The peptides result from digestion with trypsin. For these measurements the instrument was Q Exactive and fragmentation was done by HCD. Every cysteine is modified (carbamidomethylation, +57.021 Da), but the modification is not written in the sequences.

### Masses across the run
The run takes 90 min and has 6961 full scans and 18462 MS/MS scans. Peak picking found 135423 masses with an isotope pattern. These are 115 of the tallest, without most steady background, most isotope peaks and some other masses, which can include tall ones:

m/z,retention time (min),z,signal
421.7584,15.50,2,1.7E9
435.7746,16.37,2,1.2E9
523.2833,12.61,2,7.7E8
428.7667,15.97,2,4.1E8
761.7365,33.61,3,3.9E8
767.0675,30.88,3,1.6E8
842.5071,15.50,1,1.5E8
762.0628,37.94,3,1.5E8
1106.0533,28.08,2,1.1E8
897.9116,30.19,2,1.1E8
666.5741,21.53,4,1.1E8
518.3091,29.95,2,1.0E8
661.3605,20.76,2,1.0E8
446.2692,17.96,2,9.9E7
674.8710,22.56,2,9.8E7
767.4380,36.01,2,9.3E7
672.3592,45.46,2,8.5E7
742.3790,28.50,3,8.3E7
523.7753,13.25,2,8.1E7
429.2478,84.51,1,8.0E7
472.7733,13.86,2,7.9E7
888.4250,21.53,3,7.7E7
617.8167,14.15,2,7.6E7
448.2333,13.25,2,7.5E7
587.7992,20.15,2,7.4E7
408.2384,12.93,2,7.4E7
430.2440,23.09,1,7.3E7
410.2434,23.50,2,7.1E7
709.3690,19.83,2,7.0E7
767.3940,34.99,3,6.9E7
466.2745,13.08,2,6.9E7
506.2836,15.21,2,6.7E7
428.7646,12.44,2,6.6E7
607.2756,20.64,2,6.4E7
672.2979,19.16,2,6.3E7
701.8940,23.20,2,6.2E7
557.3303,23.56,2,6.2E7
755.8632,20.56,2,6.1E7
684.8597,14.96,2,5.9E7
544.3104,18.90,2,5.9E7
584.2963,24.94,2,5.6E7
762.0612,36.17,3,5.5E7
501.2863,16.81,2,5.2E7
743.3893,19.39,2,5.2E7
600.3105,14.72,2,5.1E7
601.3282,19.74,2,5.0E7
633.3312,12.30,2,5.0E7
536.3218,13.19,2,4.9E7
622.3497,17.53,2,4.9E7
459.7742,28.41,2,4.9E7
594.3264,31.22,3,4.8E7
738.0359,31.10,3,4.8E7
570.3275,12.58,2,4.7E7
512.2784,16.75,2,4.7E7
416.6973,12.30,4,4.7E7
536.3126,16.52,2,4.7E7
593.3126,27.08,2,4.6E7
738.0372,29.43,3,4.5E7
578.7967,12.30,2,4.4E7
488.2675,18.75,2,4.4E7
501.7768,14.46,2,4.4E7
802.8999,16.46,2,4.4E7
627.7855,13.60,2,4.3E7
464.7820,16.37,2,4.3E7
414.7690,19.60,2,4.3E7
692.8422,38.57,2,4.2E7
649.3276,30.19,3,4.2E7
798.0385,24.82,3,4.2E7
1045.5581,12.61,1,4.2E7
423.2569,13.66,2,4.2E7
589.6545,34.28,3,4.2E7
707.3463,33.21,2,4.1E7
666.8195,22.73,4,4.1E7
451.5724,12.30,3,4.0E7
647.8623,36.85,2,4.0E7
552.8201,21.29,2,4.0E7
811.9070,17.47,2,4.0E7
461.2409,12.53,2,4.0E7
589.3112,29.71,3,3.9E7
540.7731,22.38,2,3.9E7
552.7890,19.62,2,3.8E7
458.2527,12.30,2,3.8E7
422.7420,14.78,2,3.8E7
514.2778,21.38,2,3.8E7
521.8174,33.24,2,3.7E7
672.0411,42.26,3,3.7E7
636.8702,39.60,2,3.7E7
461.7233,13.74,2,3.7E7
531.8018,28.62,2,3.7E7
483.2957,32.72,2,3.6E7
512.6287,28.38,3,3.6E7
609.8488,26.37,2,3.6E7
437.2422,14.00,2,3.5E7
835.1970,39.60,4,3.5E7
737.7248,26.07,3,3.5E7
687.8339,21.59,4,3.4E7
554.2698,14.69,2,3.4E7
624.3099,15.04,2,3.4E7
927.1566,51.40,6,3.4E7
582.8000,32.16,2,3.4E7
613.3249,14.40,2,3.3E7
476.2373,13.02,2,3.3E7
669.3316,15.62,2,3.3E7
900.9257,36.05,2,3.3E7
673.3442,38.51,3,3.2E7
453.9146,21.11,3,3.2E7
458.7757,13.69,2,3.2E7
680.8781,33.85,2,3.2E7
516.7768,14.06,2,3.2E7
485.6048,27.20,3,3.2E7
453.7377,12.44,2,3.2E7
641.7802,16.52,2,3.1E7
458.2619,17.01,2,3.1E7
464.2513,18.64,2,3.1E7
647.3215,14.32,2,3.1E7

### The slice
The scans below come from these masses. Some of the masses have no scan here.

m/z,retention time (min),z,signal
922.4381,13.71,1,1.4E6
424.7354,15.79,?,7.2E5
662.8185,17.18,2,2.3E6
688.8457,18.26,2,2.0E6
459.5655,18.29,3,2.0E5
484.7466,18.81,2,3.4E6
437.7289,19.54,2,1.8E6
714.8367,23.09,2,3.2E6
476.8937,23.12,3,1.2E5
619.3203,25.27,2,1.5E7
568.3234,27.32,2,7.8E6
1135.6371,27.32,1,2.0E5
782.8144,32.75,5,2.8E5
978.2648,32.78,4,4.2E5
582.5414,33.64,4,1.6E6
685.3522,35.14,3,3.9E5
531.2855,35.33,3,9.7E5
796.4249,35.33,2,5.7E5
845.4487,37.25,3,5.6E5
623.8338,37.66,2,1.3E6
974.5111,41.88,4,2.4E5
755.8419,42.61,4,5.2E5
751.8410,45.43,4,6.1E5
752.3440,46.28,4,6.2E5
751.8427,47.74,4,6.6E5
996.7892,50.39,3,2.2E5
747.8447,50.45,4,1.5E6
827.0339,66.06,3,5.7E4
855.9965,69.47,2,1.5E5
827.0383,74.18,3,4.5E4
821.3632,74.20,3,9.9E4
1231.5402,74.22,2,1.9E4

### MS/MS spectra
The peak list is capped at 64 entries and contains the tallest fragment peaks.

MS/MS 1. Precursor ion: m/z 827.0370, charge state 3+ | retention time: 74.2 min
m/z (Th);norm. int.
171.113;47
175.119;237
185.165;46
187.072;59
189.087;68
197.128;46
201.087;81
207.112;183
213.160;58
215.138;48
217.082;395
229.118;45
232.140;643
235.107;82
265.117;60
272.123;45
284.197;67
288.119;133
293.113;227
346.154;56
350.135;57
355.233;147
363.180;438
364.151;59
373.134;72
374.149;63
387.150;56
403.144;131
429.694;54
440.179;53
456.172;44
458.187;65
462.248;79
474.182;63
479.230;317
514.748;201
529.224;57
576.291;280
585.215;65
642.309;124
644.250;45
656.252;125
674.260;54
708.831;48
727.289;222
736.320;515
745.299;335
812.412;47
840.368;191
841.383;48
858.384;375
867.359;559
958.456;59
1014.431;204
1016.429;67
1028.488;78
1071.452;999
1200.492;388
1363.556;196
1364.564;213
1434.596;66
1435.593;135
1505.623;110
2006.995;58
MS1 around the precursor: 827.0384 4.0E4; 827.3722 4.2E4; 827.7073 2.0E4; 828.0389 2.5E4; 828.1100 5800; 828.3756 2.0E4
Fragment assignments: {"171.11": "int VA", "175.12": "y1", "185.17": "int LV-CO", "187.07": "int DA", "189.09": "a2", "201.09": "int AE", "207.11": "int AY-CO", "213.16": "int LV", "217.08": "b2", "232.14": "y2", "235.11": "int AY", "265.12": "int YE-CO", "272.12": "int AEA", "284.20": "int ALV", "288.12": "b3", "293.11": "int YE", "346.15": "y3-NH3", "350.14": "int YEG", "355.23": "int AALV", "363.18": "y3", "364.15": "int AYE", "373.13": "int DADA", "374.15": "int CNV", "387.15": "int ADAE", "403.14": "b4", "456.17": "b5-H2O", "462.25": "y4", "474.18": "b5", "576.29": "y5", "585.22": "b6-H2O", "656.25": "b7-H2O", "674.26": "b7", "727.29": "b8-H2O", "736.32": "y6", "745.30": "b8", "840.37": "b9-H2O", "858.38": "b9", "1028.49": "b11"}
Possible peptides:
  TDADAEAALVAAYEGFM[+15.9949]CNVMGR isolated at M+1 [99%]

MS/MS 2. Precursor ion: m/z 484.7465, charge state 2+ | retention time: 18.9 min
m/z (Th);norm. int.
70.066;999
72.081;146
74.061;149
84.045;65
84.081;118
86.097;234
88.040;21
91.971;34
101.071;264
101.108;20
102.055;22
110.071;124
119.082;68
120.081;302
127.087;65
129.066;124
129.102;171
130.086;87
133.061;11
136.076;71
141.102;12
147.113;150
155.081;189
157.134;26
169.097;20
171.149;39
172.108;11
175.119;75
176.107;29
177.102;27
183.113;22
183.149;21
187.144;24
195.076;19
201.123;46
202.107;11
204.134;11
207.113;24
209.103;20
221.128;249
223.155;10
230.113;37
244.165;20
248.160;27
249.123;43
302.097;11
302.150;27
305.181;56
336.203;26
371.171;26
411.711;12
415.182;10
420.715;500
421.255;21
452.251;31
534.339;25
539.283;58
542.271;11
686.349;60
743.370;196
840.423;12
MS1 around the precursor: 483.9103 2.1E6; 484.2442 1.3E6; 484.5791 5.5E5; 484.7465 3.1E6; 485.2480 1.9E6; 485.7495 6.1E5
Fragment assignments: {"70.07": "imm. P", "74.06": "imm. T", "84.08": "imm. K-NH3", "101.07": "a2", "101.11": "imm. K", "120.08": "imm. F", "127.09": "int PG-CO", "129.07": "b2", "129.10": "y1-H2O", "130.09": "y1-NH3", "141.10": "int AP-CO", "147.11": "y1", "155.08": "int PG", "169.10": "int AP", "248.16": "y2", "302.15": "int PGF", "305.18": "y3", "411.71": "y8-H2O^2", "420.72": "y8^2", "452.25": "y4", "539.28": "y5", "686.35": "y6", "743.37": "y7", "840.42": "y8"}
Possible peptides:
  GAPGFSFGTK [99%]

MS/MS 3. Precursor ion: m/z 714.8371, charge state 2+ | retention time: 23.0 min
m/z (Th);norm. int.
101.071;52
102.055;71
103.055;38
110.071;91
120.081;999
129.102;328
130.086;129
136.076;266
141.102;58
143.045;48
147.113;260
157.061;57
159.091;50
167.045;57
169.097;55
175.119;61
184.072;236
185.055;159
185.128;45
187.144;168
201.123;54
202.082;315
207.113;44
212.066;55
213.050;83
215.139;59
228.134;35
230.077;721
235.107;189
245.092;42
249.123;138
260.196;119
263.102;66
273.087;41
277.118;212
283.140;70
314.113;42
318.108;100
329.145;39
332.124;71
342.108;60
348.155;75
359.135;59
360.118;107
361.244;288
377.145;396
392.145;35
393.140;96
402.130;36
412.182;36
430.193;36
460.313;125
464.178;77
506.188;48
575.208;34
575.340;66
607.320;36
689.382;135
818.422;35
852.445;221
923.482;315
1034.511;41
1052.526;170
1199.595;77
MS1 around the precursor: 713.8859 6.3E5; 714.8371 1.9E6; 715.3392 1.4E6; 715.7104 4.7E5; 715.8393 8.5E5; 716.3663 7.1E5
Fragment assignments: {"102.06": "imm. E", "120.08": "imm. F", "129.10": "y1-H2O", "130.09": "y1-NH3", "136.08": "imm. Y", "147.11": "y1", "187.14": "int TL-CO", "201.12": "int VT", "202.08": "a2", "207.11": "int AY-CO", "212.07": "b2-H2O", "213.05": "b2-NH3", "215.14": "int TL", "230.08": "b2", "235.11": "int AY", "249.12": "int FE-CO", "260.20": "y2", "263.10": "int DF", "277.12": "int FE", "329.15": "int NDV", "348.16": "int FEA", "359.14": "b3-H2O", "360.12": "b3-NH3", "361.24": "y3", "377.15": "b3", "392.15": "int DFE", "393.14": "int YND", "430.19": "int NDVT", "460.31": "y4", "464.18": "int AYND", "506.19": "b4", "575.34": "y5", "689.38": "y6", "852.45": "y7", "923.48": "y8", "1034.51": "y9-H2O", "1052.53": "y9", "1199.60": "y10"}
Possible peptides:
  NDFEAYNDVTLK [99%]

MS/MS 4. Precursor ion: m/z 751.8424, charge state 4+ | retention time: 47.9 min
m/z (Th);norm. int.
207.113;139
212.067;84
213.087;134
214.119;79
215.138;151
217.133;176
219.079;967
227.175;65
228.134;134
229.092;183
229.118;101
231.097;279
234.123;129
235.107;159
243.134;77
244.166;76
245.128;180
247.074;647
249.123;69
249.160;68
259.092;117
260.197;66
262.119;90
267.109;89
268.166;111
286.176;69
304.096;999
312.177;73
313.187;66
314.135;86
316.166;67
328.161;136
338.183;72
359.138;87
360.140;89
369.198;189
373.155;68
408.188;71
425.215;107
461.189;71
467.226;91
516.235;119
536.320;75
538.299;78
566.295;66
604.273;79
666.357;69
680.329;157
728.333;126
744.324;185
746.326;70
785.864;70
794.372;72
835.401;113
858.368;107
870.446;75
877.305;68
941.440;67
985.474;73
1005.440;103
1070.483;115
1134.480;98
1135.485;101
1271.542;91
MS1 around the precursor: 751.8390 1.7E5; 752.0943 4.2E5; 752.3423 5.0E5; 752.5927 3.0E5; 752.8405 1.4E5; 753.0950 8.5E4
Fragment assignments: {"213.09": "int TE-H2O", "214.12": "int NV", "215.14": "int EL-CO", "219.08": "a2", "228.13": "int LN", "229.09": "int NN", "231.10": "int TE", "234.12": "int FN-CO", "243.13": "int EL", "247.07": "b2", "259.09": "int EE", "262.12": "int FN", "267.11": "int HE", "268.17": "int VVS-H2O", "286.18": "int VVS", "304.10": "b3", "312.18": "y2", "313.19": "int NVV", "328.16": "int NNV", "338.18": "int SLH", "360.14": "int TEE", "369.20": "y3", "461.19": "int TTEE", "467.23": "int SLHE", "516.24": "y4", "680.33": "y6-CH4SO", "744.32": "y6", "785.86": "y13^2", "794.37": "y7-CH4SO", "835.40": "y14^2", "858.37": "y7", "877.31": "b8-H2O", "941.44": "y8-CH4SO", "1005.44": "y8", "1070.48": "y9-CH4SO", "1134.48": "y9", "1135.49": "y9 isotope", "1271.54": "y10"}
Possible peptides:
  DMGMTTEELNNVVVSLHEFNPMM[+15.9949]GHR [80%]
  DMGMTTEELNNVVVSLHEFNPM[+15.9949]MGHR [10%]

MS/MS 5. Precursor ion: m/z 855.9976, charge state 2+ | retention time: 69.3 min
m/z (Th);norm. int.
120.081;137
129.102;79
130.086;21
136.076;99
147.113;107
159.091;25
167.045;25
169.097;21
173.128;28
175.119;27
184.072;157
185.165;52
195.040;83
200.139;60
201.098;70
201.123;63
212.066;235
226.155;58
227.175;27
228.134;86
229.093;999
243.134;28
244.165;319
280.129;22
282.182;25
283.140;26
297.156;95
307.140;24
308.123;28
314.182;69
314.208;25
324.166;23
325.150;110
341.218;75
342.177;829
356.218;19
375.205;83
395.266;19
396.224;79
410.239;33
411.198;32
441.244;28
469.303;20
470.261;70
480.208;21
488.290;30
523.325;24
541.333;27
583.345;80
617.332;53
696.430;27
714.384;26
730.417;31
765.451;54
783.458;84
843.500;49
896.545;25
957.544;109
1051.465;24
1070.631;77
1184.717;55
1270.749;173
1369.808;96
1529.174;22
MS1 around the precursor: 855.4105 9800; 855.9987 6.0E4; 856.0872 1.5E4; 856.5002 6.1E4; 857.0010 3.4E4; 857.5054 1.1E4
Fragment assignments: {"129.10": "y1-H2O", "130.09": "y1-NH3", "147.11": "y1", "173.13": "int SL-CO", "200.14": "int NI-CO", "201.10": "a2", "201.12": "int SL", "212.07": "b2-NH3", "226.16": "y2-H2O", "227.18": "int LI", "228.13": "int NI", "229.09": "b2", "243.13": "int LE", "244.17": "y2", "314.18": "a3", "314.21": "int SLI", "324.17": "b3-H2O", "325.15": "b3-NH3", "341.22": "int LIN", "342.18": "b3", "356.22": "int LLE", "375.21": "y3", "441.24": "b4", "469.30": "int LLEL", "470.26": "int NLLE", "488.29": "y4", "617.33": "y5", "730.42": "y6", "843.50": "y7", "957.54": "y8", "1070.63": "y9", "1270.75": "y11", "1369.81": "y12"}
Possible peptides:
  NNIVSLINLLELMPK [50%]
  NNLVSLINLLELMPK [50%]

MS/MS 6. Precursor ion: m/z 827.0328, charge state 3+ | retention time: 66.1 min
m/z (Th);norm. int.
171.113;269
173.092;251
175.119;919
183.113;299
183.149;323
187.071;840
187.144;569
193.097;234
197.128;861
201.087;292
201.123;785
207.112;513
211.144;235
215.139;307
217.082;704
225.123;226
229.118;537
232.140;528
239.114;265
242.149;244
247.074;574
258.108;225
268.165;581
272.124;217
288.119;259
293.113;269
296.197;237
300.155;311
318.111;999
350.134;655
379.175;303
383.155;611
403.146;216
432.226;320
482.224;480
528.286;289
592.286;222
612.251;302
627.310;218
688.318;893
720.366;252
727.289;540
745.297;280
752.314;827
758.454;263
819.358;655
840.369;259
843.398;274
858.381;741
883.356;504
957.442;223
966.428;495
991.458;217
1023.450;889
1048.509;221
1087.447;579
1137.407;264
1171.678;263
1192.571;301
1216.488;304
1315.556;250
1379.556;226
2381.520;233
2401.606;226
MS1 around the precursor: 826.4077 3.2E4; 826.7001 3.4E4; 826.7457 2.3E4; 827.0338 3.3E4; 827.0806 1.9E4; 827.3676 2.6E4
Fragment assignments: {"175.12": "y1", "217.08": "b2", "232.14": "y2", "242.15": "int VAA", "258.11": "int ADA", "272.12": "int AEA", "288.12": "b3", "350.13": "int YEG", "379.18": "y3", "403.15": "b4", "528.29": "y5-CH4SO", "592.29": "y5", "688.32": "y6-CH4SO", "727.29": "b8-H2O", "745.30": "b8", "752.31": "y6", "819.36": "y7-CH4SO", "840.37": "b9-H2O", "858.38": "b9", "883.36": "y7", "957.44": "b10", "966.43": "y8-CH4SO", "1023.45": "y9-CH4SO", "1087.45": "y9", "1216.49": "y10", "1315.56": "y11-CH4SO", "1379.56": "y11"}
Possible peptides:
  TDADAEAALVAAYEGFMCNVM[+15.9949]GR isolated at M+1 [99%]

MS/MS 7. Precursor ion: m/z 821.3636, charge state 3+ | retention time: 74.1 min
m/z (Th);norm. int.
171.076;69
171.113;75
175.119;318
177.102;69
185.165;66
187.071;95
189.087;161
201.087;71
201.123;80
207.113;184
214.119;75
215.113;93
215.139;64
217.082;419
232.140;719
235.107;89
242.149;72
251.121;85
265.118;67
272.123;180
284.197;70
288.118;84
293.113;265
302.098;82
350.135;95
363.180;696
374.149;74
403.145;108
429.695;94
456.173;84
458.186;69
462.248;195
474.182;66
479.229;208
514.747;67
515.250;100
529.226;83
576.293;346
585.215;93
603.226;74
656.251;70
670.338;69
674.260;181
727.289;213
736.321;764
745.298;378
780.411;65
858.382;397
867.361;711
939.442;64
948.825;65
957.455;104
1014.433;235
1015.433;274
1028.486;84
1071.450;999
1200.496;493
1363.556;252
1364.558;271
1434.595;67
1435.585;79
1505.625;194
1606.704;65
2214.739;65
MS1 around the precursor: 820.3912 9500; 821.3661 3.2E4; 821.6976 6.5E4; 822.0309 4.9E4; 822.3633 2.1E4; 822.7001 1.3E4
Fragment assignments: {"171.11": "int VA", "175.12": "y1", "187.07": "int DA", "189.09": "a2", "201.09": "int AE", "207.11": "int AY-CO", "214.12": "int NV", "215.11": "y2-NH3", "217.08": "b2", "232.14": "y2", "235.11": "int AY", "242.15": "int VAA", "265.12": "int YE-CO", "272.12": "int AEA", "284.20": "int ALV", "288.12": "b3", "293.11": "int YE", "302.10": "int DAD", "350.14": "int YEG", "363.18": "y3", "374.15": "int CNV", "403.15": "b4", "456.17": "b5-H2O", "462.25": "y4", "474.18": "b5", "576.29": "y5", "585.22": "b6-H2O", "603.23": "b6", "656.25": "b7-H2O", "674.26": "b7", "727.29": "b8-H2O", "736.32": "y6", "745.30": "b8", "858.38": "b9", "867.36": "y7", "939.44": "b10-H2O", "957.46": "b10", "1014.43": "y8", "1015.43": "y8 isotope", "1028.49": "b11", "1071.45": "y9", "1200.50": "y10", "1363.56": "y11", "1364.56": "y11 isotope", "1434.60": "y12", "1505.63": "y13"}
Possible peptides:
  TDADAEAALVAAYEGFMCNVMGR [99%]

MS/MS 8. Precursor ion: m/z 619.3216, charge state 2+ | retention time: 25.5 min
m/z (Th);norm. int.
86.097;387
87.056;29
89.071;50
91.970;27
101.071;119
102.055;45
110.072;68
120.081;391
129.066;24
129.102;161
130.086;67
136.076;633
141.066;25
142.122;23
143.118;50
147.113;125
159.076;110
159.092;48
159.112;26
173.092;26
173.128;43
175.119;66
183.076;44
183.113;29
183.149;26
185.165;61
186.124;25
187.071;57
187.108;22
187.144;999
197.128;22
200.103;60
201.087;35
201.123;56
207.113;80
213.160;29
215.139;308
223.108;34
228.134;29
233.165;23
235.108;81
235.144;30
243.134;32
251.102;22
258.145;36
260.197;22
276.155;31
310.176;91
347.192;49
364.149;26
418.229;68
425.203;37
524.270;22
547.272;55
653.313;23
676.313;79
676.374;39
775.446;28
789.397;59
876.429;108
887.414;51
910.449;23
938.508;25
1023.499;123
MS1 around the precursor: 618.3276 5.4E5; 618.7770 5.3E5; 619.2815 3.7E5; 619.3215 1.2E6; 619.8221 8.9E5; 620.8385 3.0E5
Fragment assignments: {"86.10": "imm. L/I", "102.06": "imm. E", "120.08": "imm. F", "129.10": "y1-H2O", "130.09": "y1-NH3", "147.11": "y1", "173.09": "int EA-CO", "173.13": "int SI-CO", "183.08": "int EA-H2O", "183.11": "int SI-H2O", "187.14": "a2", "197.13": "b2-H2O", "201.09": "int EA", "201.12": "int SI", "207.11": "int FS-CO", "215.14": "b2", "235.11": "int FS", "243.13": "int IE", "258.15": "y2-H2O", "276.16": "y2", "347.19": "y3", "418.23": "y4", "547.27": "y5", "676.31": "y6", "789.40": "y7", "876.43": "y8", "1023.50": "y9"}
Possible peptides:
  TLFSIEEAAEK [99%]

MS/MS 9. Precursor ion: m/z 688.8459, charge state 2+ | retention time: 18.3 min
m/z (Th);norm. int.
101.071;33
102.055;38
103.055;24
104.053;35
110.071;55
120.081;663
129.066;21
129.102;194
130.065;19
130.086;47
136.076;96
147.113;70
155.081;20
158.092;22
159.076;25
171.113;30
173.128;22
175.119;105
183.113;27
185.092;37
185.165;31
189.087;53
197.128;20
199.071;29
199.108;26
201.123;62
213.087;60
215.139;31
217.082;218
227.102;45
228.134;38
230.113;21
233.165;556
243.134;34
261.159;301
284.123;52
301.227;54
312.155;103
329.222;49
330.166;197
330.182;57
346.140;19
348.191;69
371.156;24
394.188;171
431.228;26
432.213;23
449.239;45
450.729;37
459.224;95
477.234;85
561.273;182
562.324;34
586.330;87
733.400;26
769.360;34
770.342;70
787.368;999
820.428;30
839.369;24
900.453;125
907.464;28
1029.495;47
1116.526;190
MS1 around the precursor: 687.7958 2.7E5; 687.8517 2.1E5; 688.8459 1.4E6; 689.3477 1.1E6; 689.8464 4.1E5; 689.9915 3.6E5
Fragment assignments: {"101.07": "imm. Q", "102.06": "imm. E", "120.08": "imm. F", "158.09": "y1-NH3", "173.13": "int LS-CO", "175.12": "y1", "183.11": "int LS-H2O", "189.09": "int SE-CO", "199.07": "int SE-H2O", "199.11": "int PE-CO", "201.12": "int LS", "215.14": "int EL-CO", "217.08": "int SE", "227.10": "int PE", "233.17": "a2", "243.13": "int EL", "261.16": "b2", "284.12": "int PEG", "312.16": "int LSE-H2O", "330.17": "int LSE", "330.18": "b3-H2O", "348.19": "b3", "371.16": "int PEGS", "394.19": "y7^2", "449.24": "a4", "450.73": "y8^2", "459.22": "b4-H2O", "477.23": "b4", "561.27": "y5", "769.36": "y7-H2O", "770.34": "y7-NH3", "787.37": "y7", "900.45": "y8", "1029.50": "y9", "1116.53": "y10"}
Possible peptides:
  FLSELPEGSQNR [99%]

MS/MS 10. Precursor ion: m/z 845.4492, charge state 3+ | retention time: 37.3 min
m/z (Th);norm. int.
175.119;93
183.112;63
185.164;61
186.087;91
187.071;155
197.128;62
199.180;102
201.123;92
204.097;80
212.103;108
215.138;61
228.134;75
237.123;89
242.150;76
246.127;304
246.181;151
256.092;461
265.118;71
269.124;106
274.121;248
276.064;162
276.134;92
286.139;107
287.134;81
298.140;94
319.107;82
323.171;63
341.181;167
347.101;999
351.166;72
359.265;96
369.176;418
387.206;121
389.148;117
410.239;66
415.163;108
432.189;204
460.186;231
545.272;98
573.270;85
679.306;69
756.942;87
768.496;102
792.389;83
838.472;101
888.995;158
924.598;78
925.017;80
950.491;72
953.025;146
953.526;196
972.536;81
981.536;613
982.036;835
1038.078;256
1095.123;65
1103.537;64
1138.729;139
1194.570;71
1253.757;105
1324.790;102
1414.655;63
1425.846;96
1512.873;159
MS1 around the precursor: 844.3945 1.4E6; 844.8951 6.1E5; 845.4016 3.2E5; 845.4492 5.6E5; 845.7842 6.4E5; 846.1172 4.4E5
Fragment assignments: {"186.09": "int GGA", "187.07": "b2", "197.13": "int TI-H2O", "215.14": "int TI", "228.13": "int LGG", "237.12": "int TY-CO", "242.15": "int LQ", "246.13": "int CL-CO", "246.18": "y2", "265.12": "int TY", "274.12": "int CL", "276.06": "int DC", "287.13": "int GGAT", "319.11": "a3", "347.10": "b3", "359.27": "y3", "387.21": "int CLL", "389.15": "int DCL", "410.24": "int PALQ", "432.19": "a4", "460.19": "b4", "545.27": "a5", "573.27": "b5", "756.94": "y14^2", "768.50": "y7", "838.47": "y15^2", "889.00": "y16^2", "924.60": "y8", "953.03": "y18^2", "953.53": "y18^2 isotope", "972.54": "y19-H2O^2", "981.54": "y19^2", "982.04": "y19^2 isotope", "1038.08": "y20^2", "1138.73": "y10", "1253.76": "y11", "1324.79": "y12", "1425.85": "y13", "1512.87": "y14"}
Possible peptides:
  ADCLLGGATYSTADTIRPALQLVK [99%]

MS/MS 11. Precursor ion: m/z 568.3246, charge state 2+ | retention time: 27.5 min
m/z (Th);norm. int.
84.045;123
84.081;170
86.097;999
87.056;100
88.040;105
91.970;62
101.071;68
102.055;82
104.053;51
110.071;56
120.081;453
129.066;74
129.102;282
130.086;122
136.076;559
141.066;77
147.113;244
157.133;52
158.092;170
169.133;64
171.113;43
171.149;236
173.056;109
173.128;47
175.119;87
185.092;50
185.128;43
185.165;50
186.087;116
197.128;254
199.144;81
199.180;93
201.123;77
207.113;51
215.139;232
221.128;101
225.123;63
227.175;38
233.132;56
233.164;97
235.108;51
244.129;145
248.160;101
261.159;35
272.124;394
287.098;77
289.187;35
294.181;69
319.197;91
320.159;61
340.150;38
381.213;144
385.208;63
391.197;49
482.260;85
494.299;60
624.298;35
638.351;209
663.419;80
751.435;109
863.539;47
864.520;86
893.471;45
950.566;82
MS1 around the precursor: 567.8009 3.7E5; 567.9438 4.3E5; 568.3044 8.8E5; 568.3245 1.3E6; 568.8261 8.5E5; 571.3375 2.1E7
Fragment assignments: {"84.08": "imm. K-NH3", "86.10": "imm. L/I", "88.04": "a1", "129.10": "y1-H2O", "130.09": "y1-NH3", "136.08": "imm. Y", "147.11": "y1", "171.11": "int IG", "173.06": "b2", "199.18": "int LI-CO", "207.11": "int YA-CO", "227.18": "int LI", "235.11": "int YA", "244.13": "a3", "248.16": "y2", "272.12": "b3", "319.20": "y3", "320.16": "int GVY", "385.21": "b4", "391.20": "int GVYA", "482.26": "y4", "638.35": "y6", "751.44": "y7", "864.52": "y8"}
Possible peptides:
  DGVLIGVYATK [99%]

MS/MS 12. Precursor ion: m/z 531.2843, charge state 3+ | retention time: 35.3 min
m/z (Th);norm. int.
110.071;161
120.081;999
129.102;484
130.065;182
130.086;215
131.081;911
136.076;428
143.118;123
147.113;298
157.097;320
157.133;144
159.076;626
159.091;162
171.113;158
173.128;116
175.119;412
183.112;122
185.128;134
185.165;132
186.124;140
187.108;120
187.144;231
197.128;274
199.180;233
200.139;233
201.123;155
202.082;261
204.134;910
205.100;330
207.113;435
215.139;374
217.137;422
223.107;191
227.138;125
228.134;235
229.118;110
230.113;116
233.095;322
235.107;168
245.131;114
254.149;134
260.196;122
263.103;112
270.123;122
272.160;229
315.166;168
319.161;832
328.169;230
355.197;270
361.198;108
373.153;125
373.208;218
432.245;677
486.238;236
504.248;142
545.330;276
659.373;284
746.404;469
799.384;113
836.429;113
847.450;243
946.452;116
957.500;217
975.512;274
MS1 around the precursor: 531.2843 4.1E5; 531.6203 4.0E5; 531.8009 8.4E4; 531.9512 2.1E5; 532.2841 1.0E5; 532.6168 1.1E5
Fragment assignments: {"129.10": "y1-H2O", "130.09": "y1-NH3", "131.08": "a2", "143.12": "int IG-CO", "147.11": "y1", "157.13": "int AL-CO", "159.08": "b2", "171.11": "int IG", "185.13": "int AL", "186.12": "y2-H2O", "187.11": "y2-NH3", "187.14": "int LT-CO", "197.13": "int LT-H2O", "200.14": "int NI-CO", "201.12": "int ID-CO", "202.08": "int SN", "204.13": "y2", "205.10": "int TM-CO", "215.14": "int LT", "217.14": "int MI-CO", "228.13": "int NI", "229.12": "int ID", "230.11": "int GAT", "233.10": "int TM", "245.13": "int MI", "254.15": "b3-H2O", "272.16": "b3", "315.17": "int SNI", "319.16": "y3", "355.20": "b4-H2O", "373.21": "b4", "432.25": "y4", "486.24": "b5-H2O", "504.25": "b5", "545.33": "y5", "659.37": "y6", "746.40": "y7", "847.45": "y8", "957.50": "y10-H2O", "975.51": "y10"}
Possible peptides:
  SALTMIGATSNIIDGK [99%]

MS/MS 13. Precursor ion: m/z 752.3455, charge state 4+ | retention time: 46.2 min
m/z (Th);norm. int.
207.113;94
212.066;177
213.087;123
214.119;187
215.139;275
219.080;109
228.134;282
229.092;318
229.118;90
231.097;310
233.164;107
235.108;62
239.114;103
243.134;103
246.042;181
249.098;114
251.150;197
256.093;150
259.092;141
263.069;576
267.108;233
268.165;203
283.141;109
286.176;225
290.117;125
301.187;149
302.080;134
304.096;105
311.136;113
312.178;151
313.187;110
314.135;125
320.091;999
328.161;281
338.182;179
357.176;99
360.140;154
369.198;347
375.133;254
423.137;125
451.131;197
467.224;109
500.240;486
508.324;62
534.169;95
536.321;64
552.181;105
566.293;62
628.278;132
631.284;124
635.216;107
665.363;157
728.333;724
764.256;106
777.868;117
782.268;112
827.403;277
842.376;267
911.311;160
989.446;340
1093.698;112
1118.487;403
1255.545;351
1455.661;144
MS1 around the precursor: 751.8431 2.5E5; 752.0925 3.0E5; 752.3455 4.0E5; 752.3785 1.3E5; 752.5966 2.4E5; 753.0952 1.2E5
Fragment assignments: {"213.09": "int TE-H2O", "214.12": "int NV", "215.14": "int EL-CO", "228.13": "int LN", "229.09": "int NN", "231.10": "int TE", "239.11": "int HE-CO", "243.13": "int EL", "249.10": "int HE-H2O", "251.15": "int LH", "256.09": "b3-CH4SO", "259.09": "int EE", "263.07": "b2", "267.11": "int HE", "268.17": "int VVS-H2O", "286.18": "int VVS", "290.12": "int GMT", "302.08": "b3-H2O", "312.18": "y2", "313.19": "int NVV", "320.09": "b3", "328.16": "int NNV", "338.18": "int SLH", "357.18": "int ELN", "360.14": "int TEE", "369.20": "y3", "423.14": "a4", "451.13": "b4", "467.22": "int SLHE", "500.24": "y4", "534.17": "b5-H2O", "552.18": "b5", "628.28": "y10^2", "631.28": "y5", "635.22": "b6-H2O", "728.33": "y6", "764.26": "b7-H2O", "777.87": "y13^2", "782.27": "b7", "827.40": "y14^2", "842.38": "y7", "911.31": "b8", "989.45": "y8", "1118.49": "y9", "1255.55": "y10", "1455.66": "y12"}
Possible peptides:
  DM[+15.9949]GMTTEELNNVVVSLHEFNPMMGHR isolated at M+2 [90%]

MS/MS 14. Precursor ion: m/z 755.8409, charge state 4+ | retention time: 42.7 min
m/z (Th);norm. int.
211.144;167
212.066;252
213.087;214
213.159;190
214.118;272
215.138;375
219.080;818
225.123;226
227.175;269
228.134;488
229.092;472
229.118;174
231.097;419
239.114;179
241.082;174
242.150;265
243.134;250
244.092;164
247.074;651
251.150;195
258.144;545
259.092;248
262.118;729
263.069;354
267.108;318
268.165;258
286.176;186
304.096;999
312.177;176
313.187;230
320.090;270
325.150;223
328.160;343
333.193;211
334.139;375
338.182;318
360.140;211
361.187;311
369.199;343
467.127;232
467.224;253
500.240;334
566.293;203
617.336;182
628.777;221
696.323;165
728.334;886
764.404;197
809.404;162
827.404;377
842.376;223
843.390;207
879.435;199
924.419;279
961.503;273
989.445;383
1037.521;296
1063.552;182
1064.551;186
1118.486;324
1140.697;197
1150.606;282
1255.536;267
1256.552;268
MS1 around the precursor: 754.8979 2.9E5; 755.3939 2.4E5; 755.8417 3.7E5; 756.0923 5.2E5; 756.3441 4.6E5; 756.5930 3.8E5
Fragment assignments: {"263.07": "b2", "268.17": "int VVS-H2O", "286.18": "int VVS", "312.18": "y2", "313.19": "int NVV", "320.09": "b3", "328.16": "int NNV", "338.18": "int SLH", "360.14": "int TEE", "369.20": "y3", "467.13": "b4", "467.22": "int SLHE", "500.24": "y4", "728.33": "y6", "827.40": "y14^2", "842.38": "y7", "989.45": "y8", "1118.49": "y9", "1255.54": "y10"}
Possible peptides:
  DM[+15.9949]GM[+15.9949]TTEELNNVVVSLHEFNPMMGHR [90%]

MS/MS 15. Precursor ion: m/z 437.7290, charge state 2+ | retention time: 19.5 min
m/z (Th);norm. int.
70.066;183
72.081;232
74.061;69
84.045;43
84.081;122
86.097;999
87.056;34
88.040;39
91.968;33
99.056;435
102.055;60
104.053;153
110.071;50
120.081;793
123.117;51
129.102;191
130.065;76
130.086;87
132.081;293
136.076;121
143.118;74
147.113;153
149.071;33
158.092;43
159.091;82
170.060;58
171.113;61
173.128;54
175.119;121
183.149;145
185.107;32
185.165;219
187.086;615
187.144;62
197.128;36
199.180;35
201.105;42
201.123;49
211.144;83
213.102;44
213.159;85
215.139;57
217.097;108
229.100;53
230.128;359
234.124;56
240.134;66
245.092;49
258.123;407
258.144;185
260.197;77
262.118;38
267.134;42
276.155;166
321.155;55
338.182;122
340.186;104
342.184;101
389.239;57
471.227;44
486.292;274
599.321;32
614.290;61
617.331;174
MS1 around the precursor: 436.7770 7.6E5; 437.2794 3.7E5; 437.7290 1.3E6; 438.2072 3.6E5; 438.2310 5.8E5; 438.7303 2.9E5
Fragment assignments: none
Possible peptides: unidentified

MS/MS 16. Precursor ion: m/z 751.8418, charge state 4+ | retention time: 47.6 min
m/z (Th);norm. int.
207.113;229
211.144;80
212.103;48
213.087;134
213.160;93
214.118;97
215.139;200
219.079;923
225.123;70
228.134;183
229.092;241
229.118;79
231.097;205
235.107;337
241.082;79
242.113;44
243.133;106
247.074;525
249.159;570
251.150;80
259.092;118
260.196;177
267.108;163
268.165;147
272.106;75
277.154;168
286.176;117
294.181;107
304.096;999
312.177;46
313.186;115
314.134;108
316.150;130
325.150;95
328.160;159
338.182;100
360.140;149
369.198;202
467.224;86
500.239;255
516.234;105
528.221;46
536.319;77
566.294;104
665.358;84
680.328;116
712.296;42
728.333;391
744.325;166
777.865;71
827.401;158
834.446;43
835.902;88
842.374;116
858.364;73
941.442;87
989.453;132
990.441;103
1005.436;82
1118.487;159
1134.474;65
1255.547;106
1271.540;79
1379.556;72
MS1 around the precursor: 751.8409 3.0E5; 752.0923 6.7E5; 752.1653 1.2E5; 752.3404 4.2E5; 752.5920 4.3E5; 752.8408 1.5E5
Compared with scan 14, the neutral mass is about 16.00 Da lighter. Recurring here: scan 14's y2, y3, y4, y6, y7, y9, y10 and y14^2. Shifted by that mass: scan 14's b2 to 247.07, b3 to 304.10.
Fragment assignments: {"212.10": "int NP", "213.09": "int TE-H2O", "214.12": "int NV", "215.14": "int EL-CO", "219.08": "a2", "225.12": "int EL-H2O", "228.13": "int LN", "229.09": "int NN", "231.10": "int TE", "241.08": "int EE-H2O", "242.11": "y4-NH3^2", "243.13": "int EL", "247.07": "b2", "251.15": "int LH", "259.09": "int EE", "267.11": "int HE", "268.17": "int VVS-H2O", "286.18": "int VVS", "304.10": "b3", "312.18": "y2", "313.19": "int NVV", "328.16": "int NNV", "338.18": "int SLH", "360.14": "int TEE", "369.20": "y3", "467.22": "int SLHE", "500.24": "y4", "528.22": "int HEFN", "728.33": "y6", "777.87": "y13^2", "827.40": "y14^2", "842.37": "y7", "1118.49": "y9", "1255.55": "y10"}
Possible peptides:
  DMGM[+15.9949]TTEELNNVVVSLHEFNPMMGHR [95%]

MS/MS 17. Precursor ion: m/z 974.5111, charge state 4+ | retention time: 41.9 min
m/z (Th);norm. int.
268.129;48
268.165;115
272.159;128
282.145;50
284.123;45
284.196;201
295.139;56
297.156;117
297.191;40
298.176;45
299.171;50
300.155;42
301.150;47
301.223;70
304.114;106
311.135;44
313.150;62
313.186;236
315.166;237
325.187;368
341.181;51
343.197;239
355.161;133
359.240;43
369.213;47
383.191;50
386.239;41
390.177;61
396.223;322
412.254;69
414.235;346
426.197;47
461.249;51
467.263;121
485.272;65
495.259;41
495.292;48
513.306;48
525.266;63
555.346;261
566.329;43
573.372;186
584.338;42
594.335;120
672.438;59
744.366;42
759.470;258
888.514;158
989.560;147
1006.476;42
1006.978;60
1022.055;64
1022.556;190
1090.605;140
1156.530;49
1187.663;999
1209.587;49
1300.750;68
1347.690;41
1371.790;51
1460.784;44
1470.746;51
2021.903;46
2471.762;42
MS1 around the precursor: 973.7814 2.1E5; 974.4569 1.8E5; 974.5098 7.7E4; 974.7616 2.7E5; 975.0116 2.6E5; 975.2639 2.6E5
Fragment assignments: {"282.15": "int PTT-H2O", "284.20": "b3", "300.16": "int PTT", "301.15": "int QTA", "304.11": "int TN[+0.9840]S", "313.19": "int ALQ", "315.17": "int TAAA", "325.19": "int LQT-H2O", "343.20": "int LQT", "359.24": "y3", "412.25": "b4", "414.24": "int ALQT", "513.31": "b5", "566.33": "b6-H2O", "573.37": "y5", "584.34": "b6", "594.34": "y11^2", "672.44": "y6", "759.47": "y7", "888.51": "y8", "989.56": "y9", "1022.06": "y19^2", "1090.61": "y10", "1187.66": "y11", "1300.75": "y12", "1371.79": "y13"}
Possible peptides:
  VALQTAAAVMGGTQSLHTN[+0.9840]SRDEALALPTTESVTIALR [60%]
  VALQTAAAVMGGTQSLHTNSRDEALALPTTESVTIALR isolated at M+1 [15%]
  VALQTAAAVMGGTQ[+0.9840]SLHTNSRDEALALPTTESVTIALR [10%]

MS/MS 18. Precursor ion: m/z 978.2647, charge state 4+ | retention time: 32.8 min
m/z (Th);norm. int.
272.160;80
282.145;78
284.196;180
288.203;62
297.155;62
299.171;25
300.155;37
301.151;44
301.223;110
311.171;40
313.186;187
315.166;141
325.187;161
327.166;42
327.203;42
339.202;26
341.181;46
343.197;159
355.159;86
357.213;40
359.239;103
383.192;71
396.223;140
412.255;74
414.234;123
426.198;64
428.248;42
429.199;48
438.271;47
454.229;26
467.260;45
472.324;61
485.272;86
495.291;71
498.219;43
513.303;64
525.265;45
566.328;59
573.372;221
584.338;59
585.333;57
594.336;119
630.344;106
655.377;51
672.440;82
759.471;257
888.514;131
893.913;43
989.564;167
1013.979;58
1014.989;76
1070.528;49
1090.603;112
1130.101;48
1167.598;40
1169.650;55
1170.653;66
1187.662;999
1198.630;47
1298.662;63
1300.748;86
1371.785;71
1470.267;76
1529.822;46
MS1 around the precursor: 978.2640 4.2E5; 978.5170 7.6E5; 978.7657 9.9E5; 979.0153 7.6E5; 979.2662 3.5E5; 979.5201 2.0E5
Fragment assignments: {"282.15": "int PTT-H2O", "284.20": "b3", "288.20": "y2", "300.16": "int PTT", "301.15": "int QTA", "313.19": "int ALQ", "315.17": "int TAAA", "325.19": "int LQT-H2O", "343.20": "int LQT", "359.24": "y3", "412.26": "b4", "414.23": "int ALQT", "429.20": "int DEAL", "472.32": "y4", "513.30": "b5", "566.33": "b6-H2O", "573.37": "y5", "584.34": "b6", "585.33": "y11-H2O^2", "594.34": "y11^2", "655.38": "b7", "672.44": "y6", "759.47": "y7", "888.51": "y8", "989.56": "y9", "1090.60": "y10", "1169.65": "y11-H2O", "1170.65": "y11-H2O isotope", "1187.66": "y11", "1300.75": "y12", "1371.79": "y13"}
Possible peptides:
  VALQTAAAVM[+15.9949]GGTQSLHTNSRDEALALPTTESVTIALR [90%]

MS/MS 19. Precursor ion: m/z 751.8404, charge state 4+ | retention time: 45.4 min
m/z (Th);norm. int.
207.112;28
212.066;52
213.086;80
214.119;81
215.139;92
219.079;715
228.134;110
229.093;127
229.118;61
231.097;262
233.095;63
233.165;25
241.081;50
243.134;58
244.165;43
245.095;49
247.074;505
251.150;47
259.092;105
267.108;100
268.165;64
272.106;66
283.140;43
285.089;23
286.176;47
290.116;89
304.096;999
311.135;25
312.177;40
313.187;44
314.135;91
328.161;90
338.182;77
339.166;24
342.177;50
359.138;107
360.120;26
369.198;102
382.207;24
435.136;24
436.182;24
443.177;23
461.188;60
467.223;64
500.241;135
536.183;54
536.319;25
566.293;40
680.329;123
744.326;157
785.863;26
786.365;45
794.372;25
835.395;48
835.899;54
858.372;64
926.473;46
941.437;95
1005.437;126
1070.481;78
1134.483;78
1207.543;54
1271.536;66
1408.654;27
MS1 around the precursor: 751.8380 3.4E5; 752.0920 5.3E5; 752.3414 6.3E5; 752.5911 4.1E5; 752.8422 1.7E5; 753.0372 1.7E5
Same precursor as scan 16, but 2 min earlier. A modification may sit on another residue here, which would move the fragments between the two sites. Shared peaks include that scan's b2, b3, y2, y3 and y4.
Fragment assignments: {"213.09": "int TE-H2O", "214.12": "int NV", "215.14": "int EL-CO", "219.08": "a2", "228.13": "int LN", "229.09": "int NN", "231.10": "int TE", "233.10": "int MT", "241.08": "int EE-H2O", "243.13": "int EL", "245.10": "int PM[+15.9949]", "247.07": "b2", "251.15": "int LH", "259.09": "int EE", "267.11": "int HE", "268.17": "int VVS-H2O", "272.11": "int GMT-H2O", "286.18": "int VVS", "290.12": "int GMT", "304.10": "b3", "312.18": "y2", "313.19": "int NVV", "328.16": "int NNV", "338.18": "int SLH", "342.18": "int LNN", "359.14": "int NPM[+15.9949]", "369.20": "y3", "435.14": "b4", "461.19": "int TTEE", "467.22": "int SLHE", "500.24": "y4", "536.18": "b5", "680.33": "y6-CH4SO", "744.33": "y6", "785.86": "y13^2", "786.37": "y13^2 isotope", "794.37": "y7-CH4SO", "835.40": "y14^2", "835.90": "y14^2 isotope", "858.37": "y7", "941.44": "y8-CH4SO", "1005.44": "y8", "1070.48": "y9-CH4SO", "1134.48": "y9", "1207.54": "y10-CH4SO", "1271.54": "y10"}
Possible peptides:
  DMGMTTEELNNVVVSLHEFNPM[+15.9949]MGHR [90%]
  DMGMTTEELNNVVVSLHEFNPMM[+15.9949]GHR [5%]

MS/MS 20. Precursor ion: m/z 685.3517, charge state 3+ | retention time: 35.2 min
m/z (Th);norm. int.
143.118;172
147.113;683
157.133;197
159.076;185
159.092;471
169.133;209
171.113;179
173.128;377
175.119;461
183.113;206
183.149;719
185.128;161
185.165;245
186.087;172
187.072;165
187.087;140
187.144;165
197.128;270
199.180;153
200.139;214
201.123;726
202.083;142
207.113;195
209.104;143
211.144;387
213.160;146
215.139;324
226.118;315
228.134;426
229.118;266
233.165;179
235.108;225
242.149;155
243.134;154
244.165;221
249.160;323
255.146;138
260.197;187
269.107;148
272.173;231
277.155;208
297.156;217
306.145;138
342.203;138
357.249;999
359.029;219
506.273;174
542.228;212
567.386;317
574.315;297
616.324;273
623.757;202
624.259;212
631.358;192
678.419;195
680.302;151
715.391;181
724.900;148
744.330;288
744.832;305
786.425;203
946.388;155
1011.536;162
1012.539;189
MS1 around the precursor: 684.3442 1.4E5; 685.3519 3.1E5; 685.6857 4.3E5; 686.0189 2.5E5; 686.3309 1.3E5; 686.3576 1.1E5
Fragment assignments: {"147.11": "y1", "159.09": "imm. W", "260.20": "y2", "306.15": "int GFT", "357.25": "y3", "542.23": "b9^2", "567.39": "y5", "623.76": "b10^2", "624.26": "b10^2 isotope", "678.42": "y6-NH3", "680.30": "b11^2", "744.33": "b12^2", "744.83": "b12^2 isotope", "946.39": "b8"}
Possible peptides:
  DGFTWHMAHYLQPLPIK [90%]

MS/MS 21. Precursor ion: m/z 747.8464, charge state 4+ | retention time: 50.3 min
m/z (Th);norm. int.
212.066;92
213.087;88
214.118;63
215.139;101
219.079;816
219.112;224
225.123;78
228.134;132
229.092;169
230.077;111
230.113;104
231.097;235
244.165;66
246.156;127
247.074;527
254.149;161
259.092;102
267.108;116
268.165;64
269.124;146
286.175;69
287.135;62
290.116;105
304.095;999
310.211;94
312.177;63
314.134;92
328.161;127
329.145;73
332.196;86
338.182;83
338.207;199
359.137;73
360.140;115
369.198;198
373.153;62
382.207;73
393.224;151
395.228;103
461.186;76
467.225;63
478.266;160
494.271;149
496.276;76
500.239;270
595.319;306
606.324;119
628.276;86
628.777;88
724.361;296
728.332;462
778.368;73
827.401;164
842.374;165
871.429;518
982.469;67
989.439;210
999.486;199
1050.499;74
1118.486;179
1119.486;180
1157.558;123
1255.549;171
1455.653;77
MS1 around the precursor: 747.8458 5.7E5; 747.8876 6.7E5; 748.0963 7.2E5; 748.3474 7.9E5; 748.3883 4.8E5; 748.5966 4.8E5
Against scan 19, the neutral mass is about 15.98 Da lighter. Recurring here: that scan's b2, b3, y2, y3 and y4. Shifted by that mass, divided by the ion's charge: scan 19's y8 to 989.44, y9 to 1118.49, y10 to 1255.55, y14^2 to 827.40.
Fragment assignments: {"213.09": "int TE-H2O", "214.12": "int NV", "219.08": "a2", "228.13": "int LN", "229.09": "int NN", "231.10": "int TE", "247.07": "b2", "259.09": "int EE", "267.11": "int HE", "268.17": "int VVS-H2O", "286.18": "int VVS", "290.12": "int GMT", "304.10": "b3", "312.18": "y2", "328.16": "int NNV", "338.18": "int SLH", "360.14": "int TEE", "369.20": "y3", "461.19": "int TTEE", "467.23": "int SLHE", "500.24": "y4", "628.28": "y10^2", "628.78": "y10^2 isotope", "728.33": "y6", "827.40": "y14^2", "842.37": "y7", "982.47": "y17-NH3^2", "989.44": "y8", "1118.49": "y9", "1119.49": "y9 isotope", "1255.55": "y10", "1455.65": "y12"}
Possible peptides:
  DMGMTTEELNNVVVSLHEFNPMMGHR [90%]

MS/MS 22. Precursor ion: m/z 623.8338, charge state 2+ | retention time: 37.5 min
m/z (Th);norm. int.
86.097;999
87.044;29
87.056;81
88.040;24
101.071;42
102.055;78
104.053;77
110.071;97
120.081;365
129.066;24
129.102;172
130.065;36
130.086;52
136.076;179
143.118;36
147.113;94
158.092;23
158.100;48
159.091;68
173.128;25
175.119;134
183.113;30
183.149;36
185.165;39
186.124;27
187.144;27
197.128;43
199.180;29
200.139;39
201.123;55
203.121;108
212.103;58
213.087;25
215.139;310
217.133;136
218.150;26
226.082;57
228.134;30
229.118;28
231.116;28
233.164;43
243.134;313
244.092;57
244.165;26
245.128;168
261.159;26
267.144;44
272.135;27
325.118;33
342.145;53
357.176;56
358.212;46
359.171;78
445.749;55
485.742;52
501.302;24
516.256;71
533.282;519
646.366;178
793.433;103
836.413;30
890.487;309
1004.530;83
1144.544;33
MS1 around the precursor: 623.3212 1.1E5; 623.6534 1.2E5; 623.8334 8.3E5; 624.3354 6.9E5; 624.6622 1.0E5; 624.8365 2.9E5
Fragment assignments: {"86.10": "imm. L/I", "87.06": "imm. N", "102.06": "imm. E", "120.08": "imm. F", "158.09": "y1-NH3", "175.12": "y1", "212.10": "int NP", "215.14": "a2", "217.13": "int PF-CO", "226.08": "int EN-H2O", "233.16": "int FI-CO", "243.13": "b2", "244.09": "int EN", "245.13": "int PF", "261.16": "int FI", "272.14": "y2-NH3", "357.18": "b3", "358.21": "int PFI", "359.17": "int NPF", "445.75": "y7^2", "516.26": "y4-NH3", "533.28": "y4", "646.37": "y5", "793.43": "y6", "890.49": "y7", "1004.53": "y8"}
Possible peptides:
  IENPFIPFNR [60%]
  LENPFIPFNR [20%]
  IENPFLPFNR [20%]

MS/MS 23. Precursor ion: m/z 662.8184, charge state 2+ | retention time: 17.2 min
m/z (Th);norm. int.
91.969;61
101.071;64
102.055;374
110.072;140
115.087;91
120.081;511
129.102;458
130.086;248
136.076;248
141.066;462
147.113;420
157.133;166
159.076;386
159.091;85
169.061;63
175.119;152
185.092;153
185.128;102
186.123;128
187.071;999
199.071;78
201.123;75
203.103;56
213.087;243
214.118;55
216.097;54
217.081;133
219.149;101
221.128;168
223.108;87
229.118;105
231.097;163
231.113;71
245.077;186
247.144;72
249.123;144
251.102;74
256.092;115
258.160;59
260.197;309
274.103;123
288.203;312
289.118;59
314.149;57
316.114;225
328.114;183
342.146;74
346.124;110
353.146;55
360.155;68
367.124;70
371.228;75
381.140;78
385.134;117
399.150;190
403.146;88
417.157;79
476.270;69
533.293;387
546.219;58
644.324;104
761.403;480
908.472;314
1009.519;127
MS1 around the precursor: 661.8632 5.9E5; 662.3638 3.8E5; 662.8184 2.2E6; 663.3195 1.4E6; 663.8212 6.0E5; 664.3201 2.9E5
Fragment assignments: none
Possible peptides: unidentified

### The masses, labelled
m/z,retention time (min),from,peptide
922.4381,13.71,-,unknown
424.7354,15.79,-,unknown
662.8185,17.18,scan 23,unknown
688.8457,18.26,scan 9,FLSELPEGSQNR
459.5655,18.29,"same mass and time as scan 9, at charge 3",FLSELPEGSQNR
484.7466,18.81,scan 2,GAPGFSFGTK
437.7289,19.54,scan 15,unknown
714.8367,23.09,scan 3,NDFEAYNDVTLK
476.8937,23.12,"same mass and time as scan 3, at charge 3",NDFEAYNDVTLK
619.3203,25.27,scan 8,TLFSIEEAAEK
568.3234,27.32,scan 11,DGVLIGVYATK
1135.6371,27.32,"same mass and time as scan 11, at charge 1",DGVLIGVYATK
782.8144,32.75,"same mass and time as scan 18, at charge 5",VALQTAAAVM[+15.9949]GGTQSLHTNSRDEALALPTTESVTIALR
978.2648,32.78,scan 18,VALQTAAAVM[+15.9949]GGTQSLHTNSRDEALALPTTESVTIALR
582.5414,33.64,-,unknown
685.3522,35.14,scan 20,DGFTWHMAHYLQPLPIK
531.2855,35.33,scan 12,SALTMIGATSNIIDGK
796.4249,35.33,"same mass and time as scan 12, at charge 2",SALTMIGATSNIIDGK
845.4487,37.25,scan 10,ADCLLGGATYSTADTIRPALQLVK
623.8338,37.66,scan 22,IENPFIPFNR (I or L uncertain)
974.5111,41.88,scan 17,VALQTAAAVMGGTQSLHTN[+0.9840]SRDEALALPTTESVTIALR (uncertain)
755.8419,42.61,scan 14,DM[+15.9949]GM[+15.9949]TTEELNNVVVSLHEFNPMMGHR
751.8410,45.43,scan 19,DMGMTTEELNNVVVSLHEFNPM[+15.9949]MGHR (site uncertain)
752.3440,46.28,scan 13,DM[+15.9949]GMTTEELNNVVVSLHEFNPMMGHR isolated at M+2
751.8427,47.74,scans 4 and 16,DMGM[+15.9949]TTEELNNVVVSLHEFNPMMGHR
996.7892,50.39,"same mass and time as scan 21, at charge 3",DMGMTTEELNNVVVSLHEFNPMMGHR
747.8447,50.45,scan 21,DMGMTTEELNNVVVSLHEFNPMMGHR
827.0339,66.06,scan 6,TDADAEAALVAAYEGFMCNVM[+15.9949]GR isolated at M+1
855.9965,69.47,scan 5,NNIVSLINLLELMPK (I or L uncertain)
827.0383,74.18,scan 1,TDADAEAALVAAYEGFM[+15.9949]CNVMGR isolated at M+1
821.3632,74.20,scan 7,TDADAEAALVAAYEGFMCNVMGR
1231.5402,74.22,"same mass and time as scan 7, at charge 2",TDADAEAALVAAYEGFMCNVMGR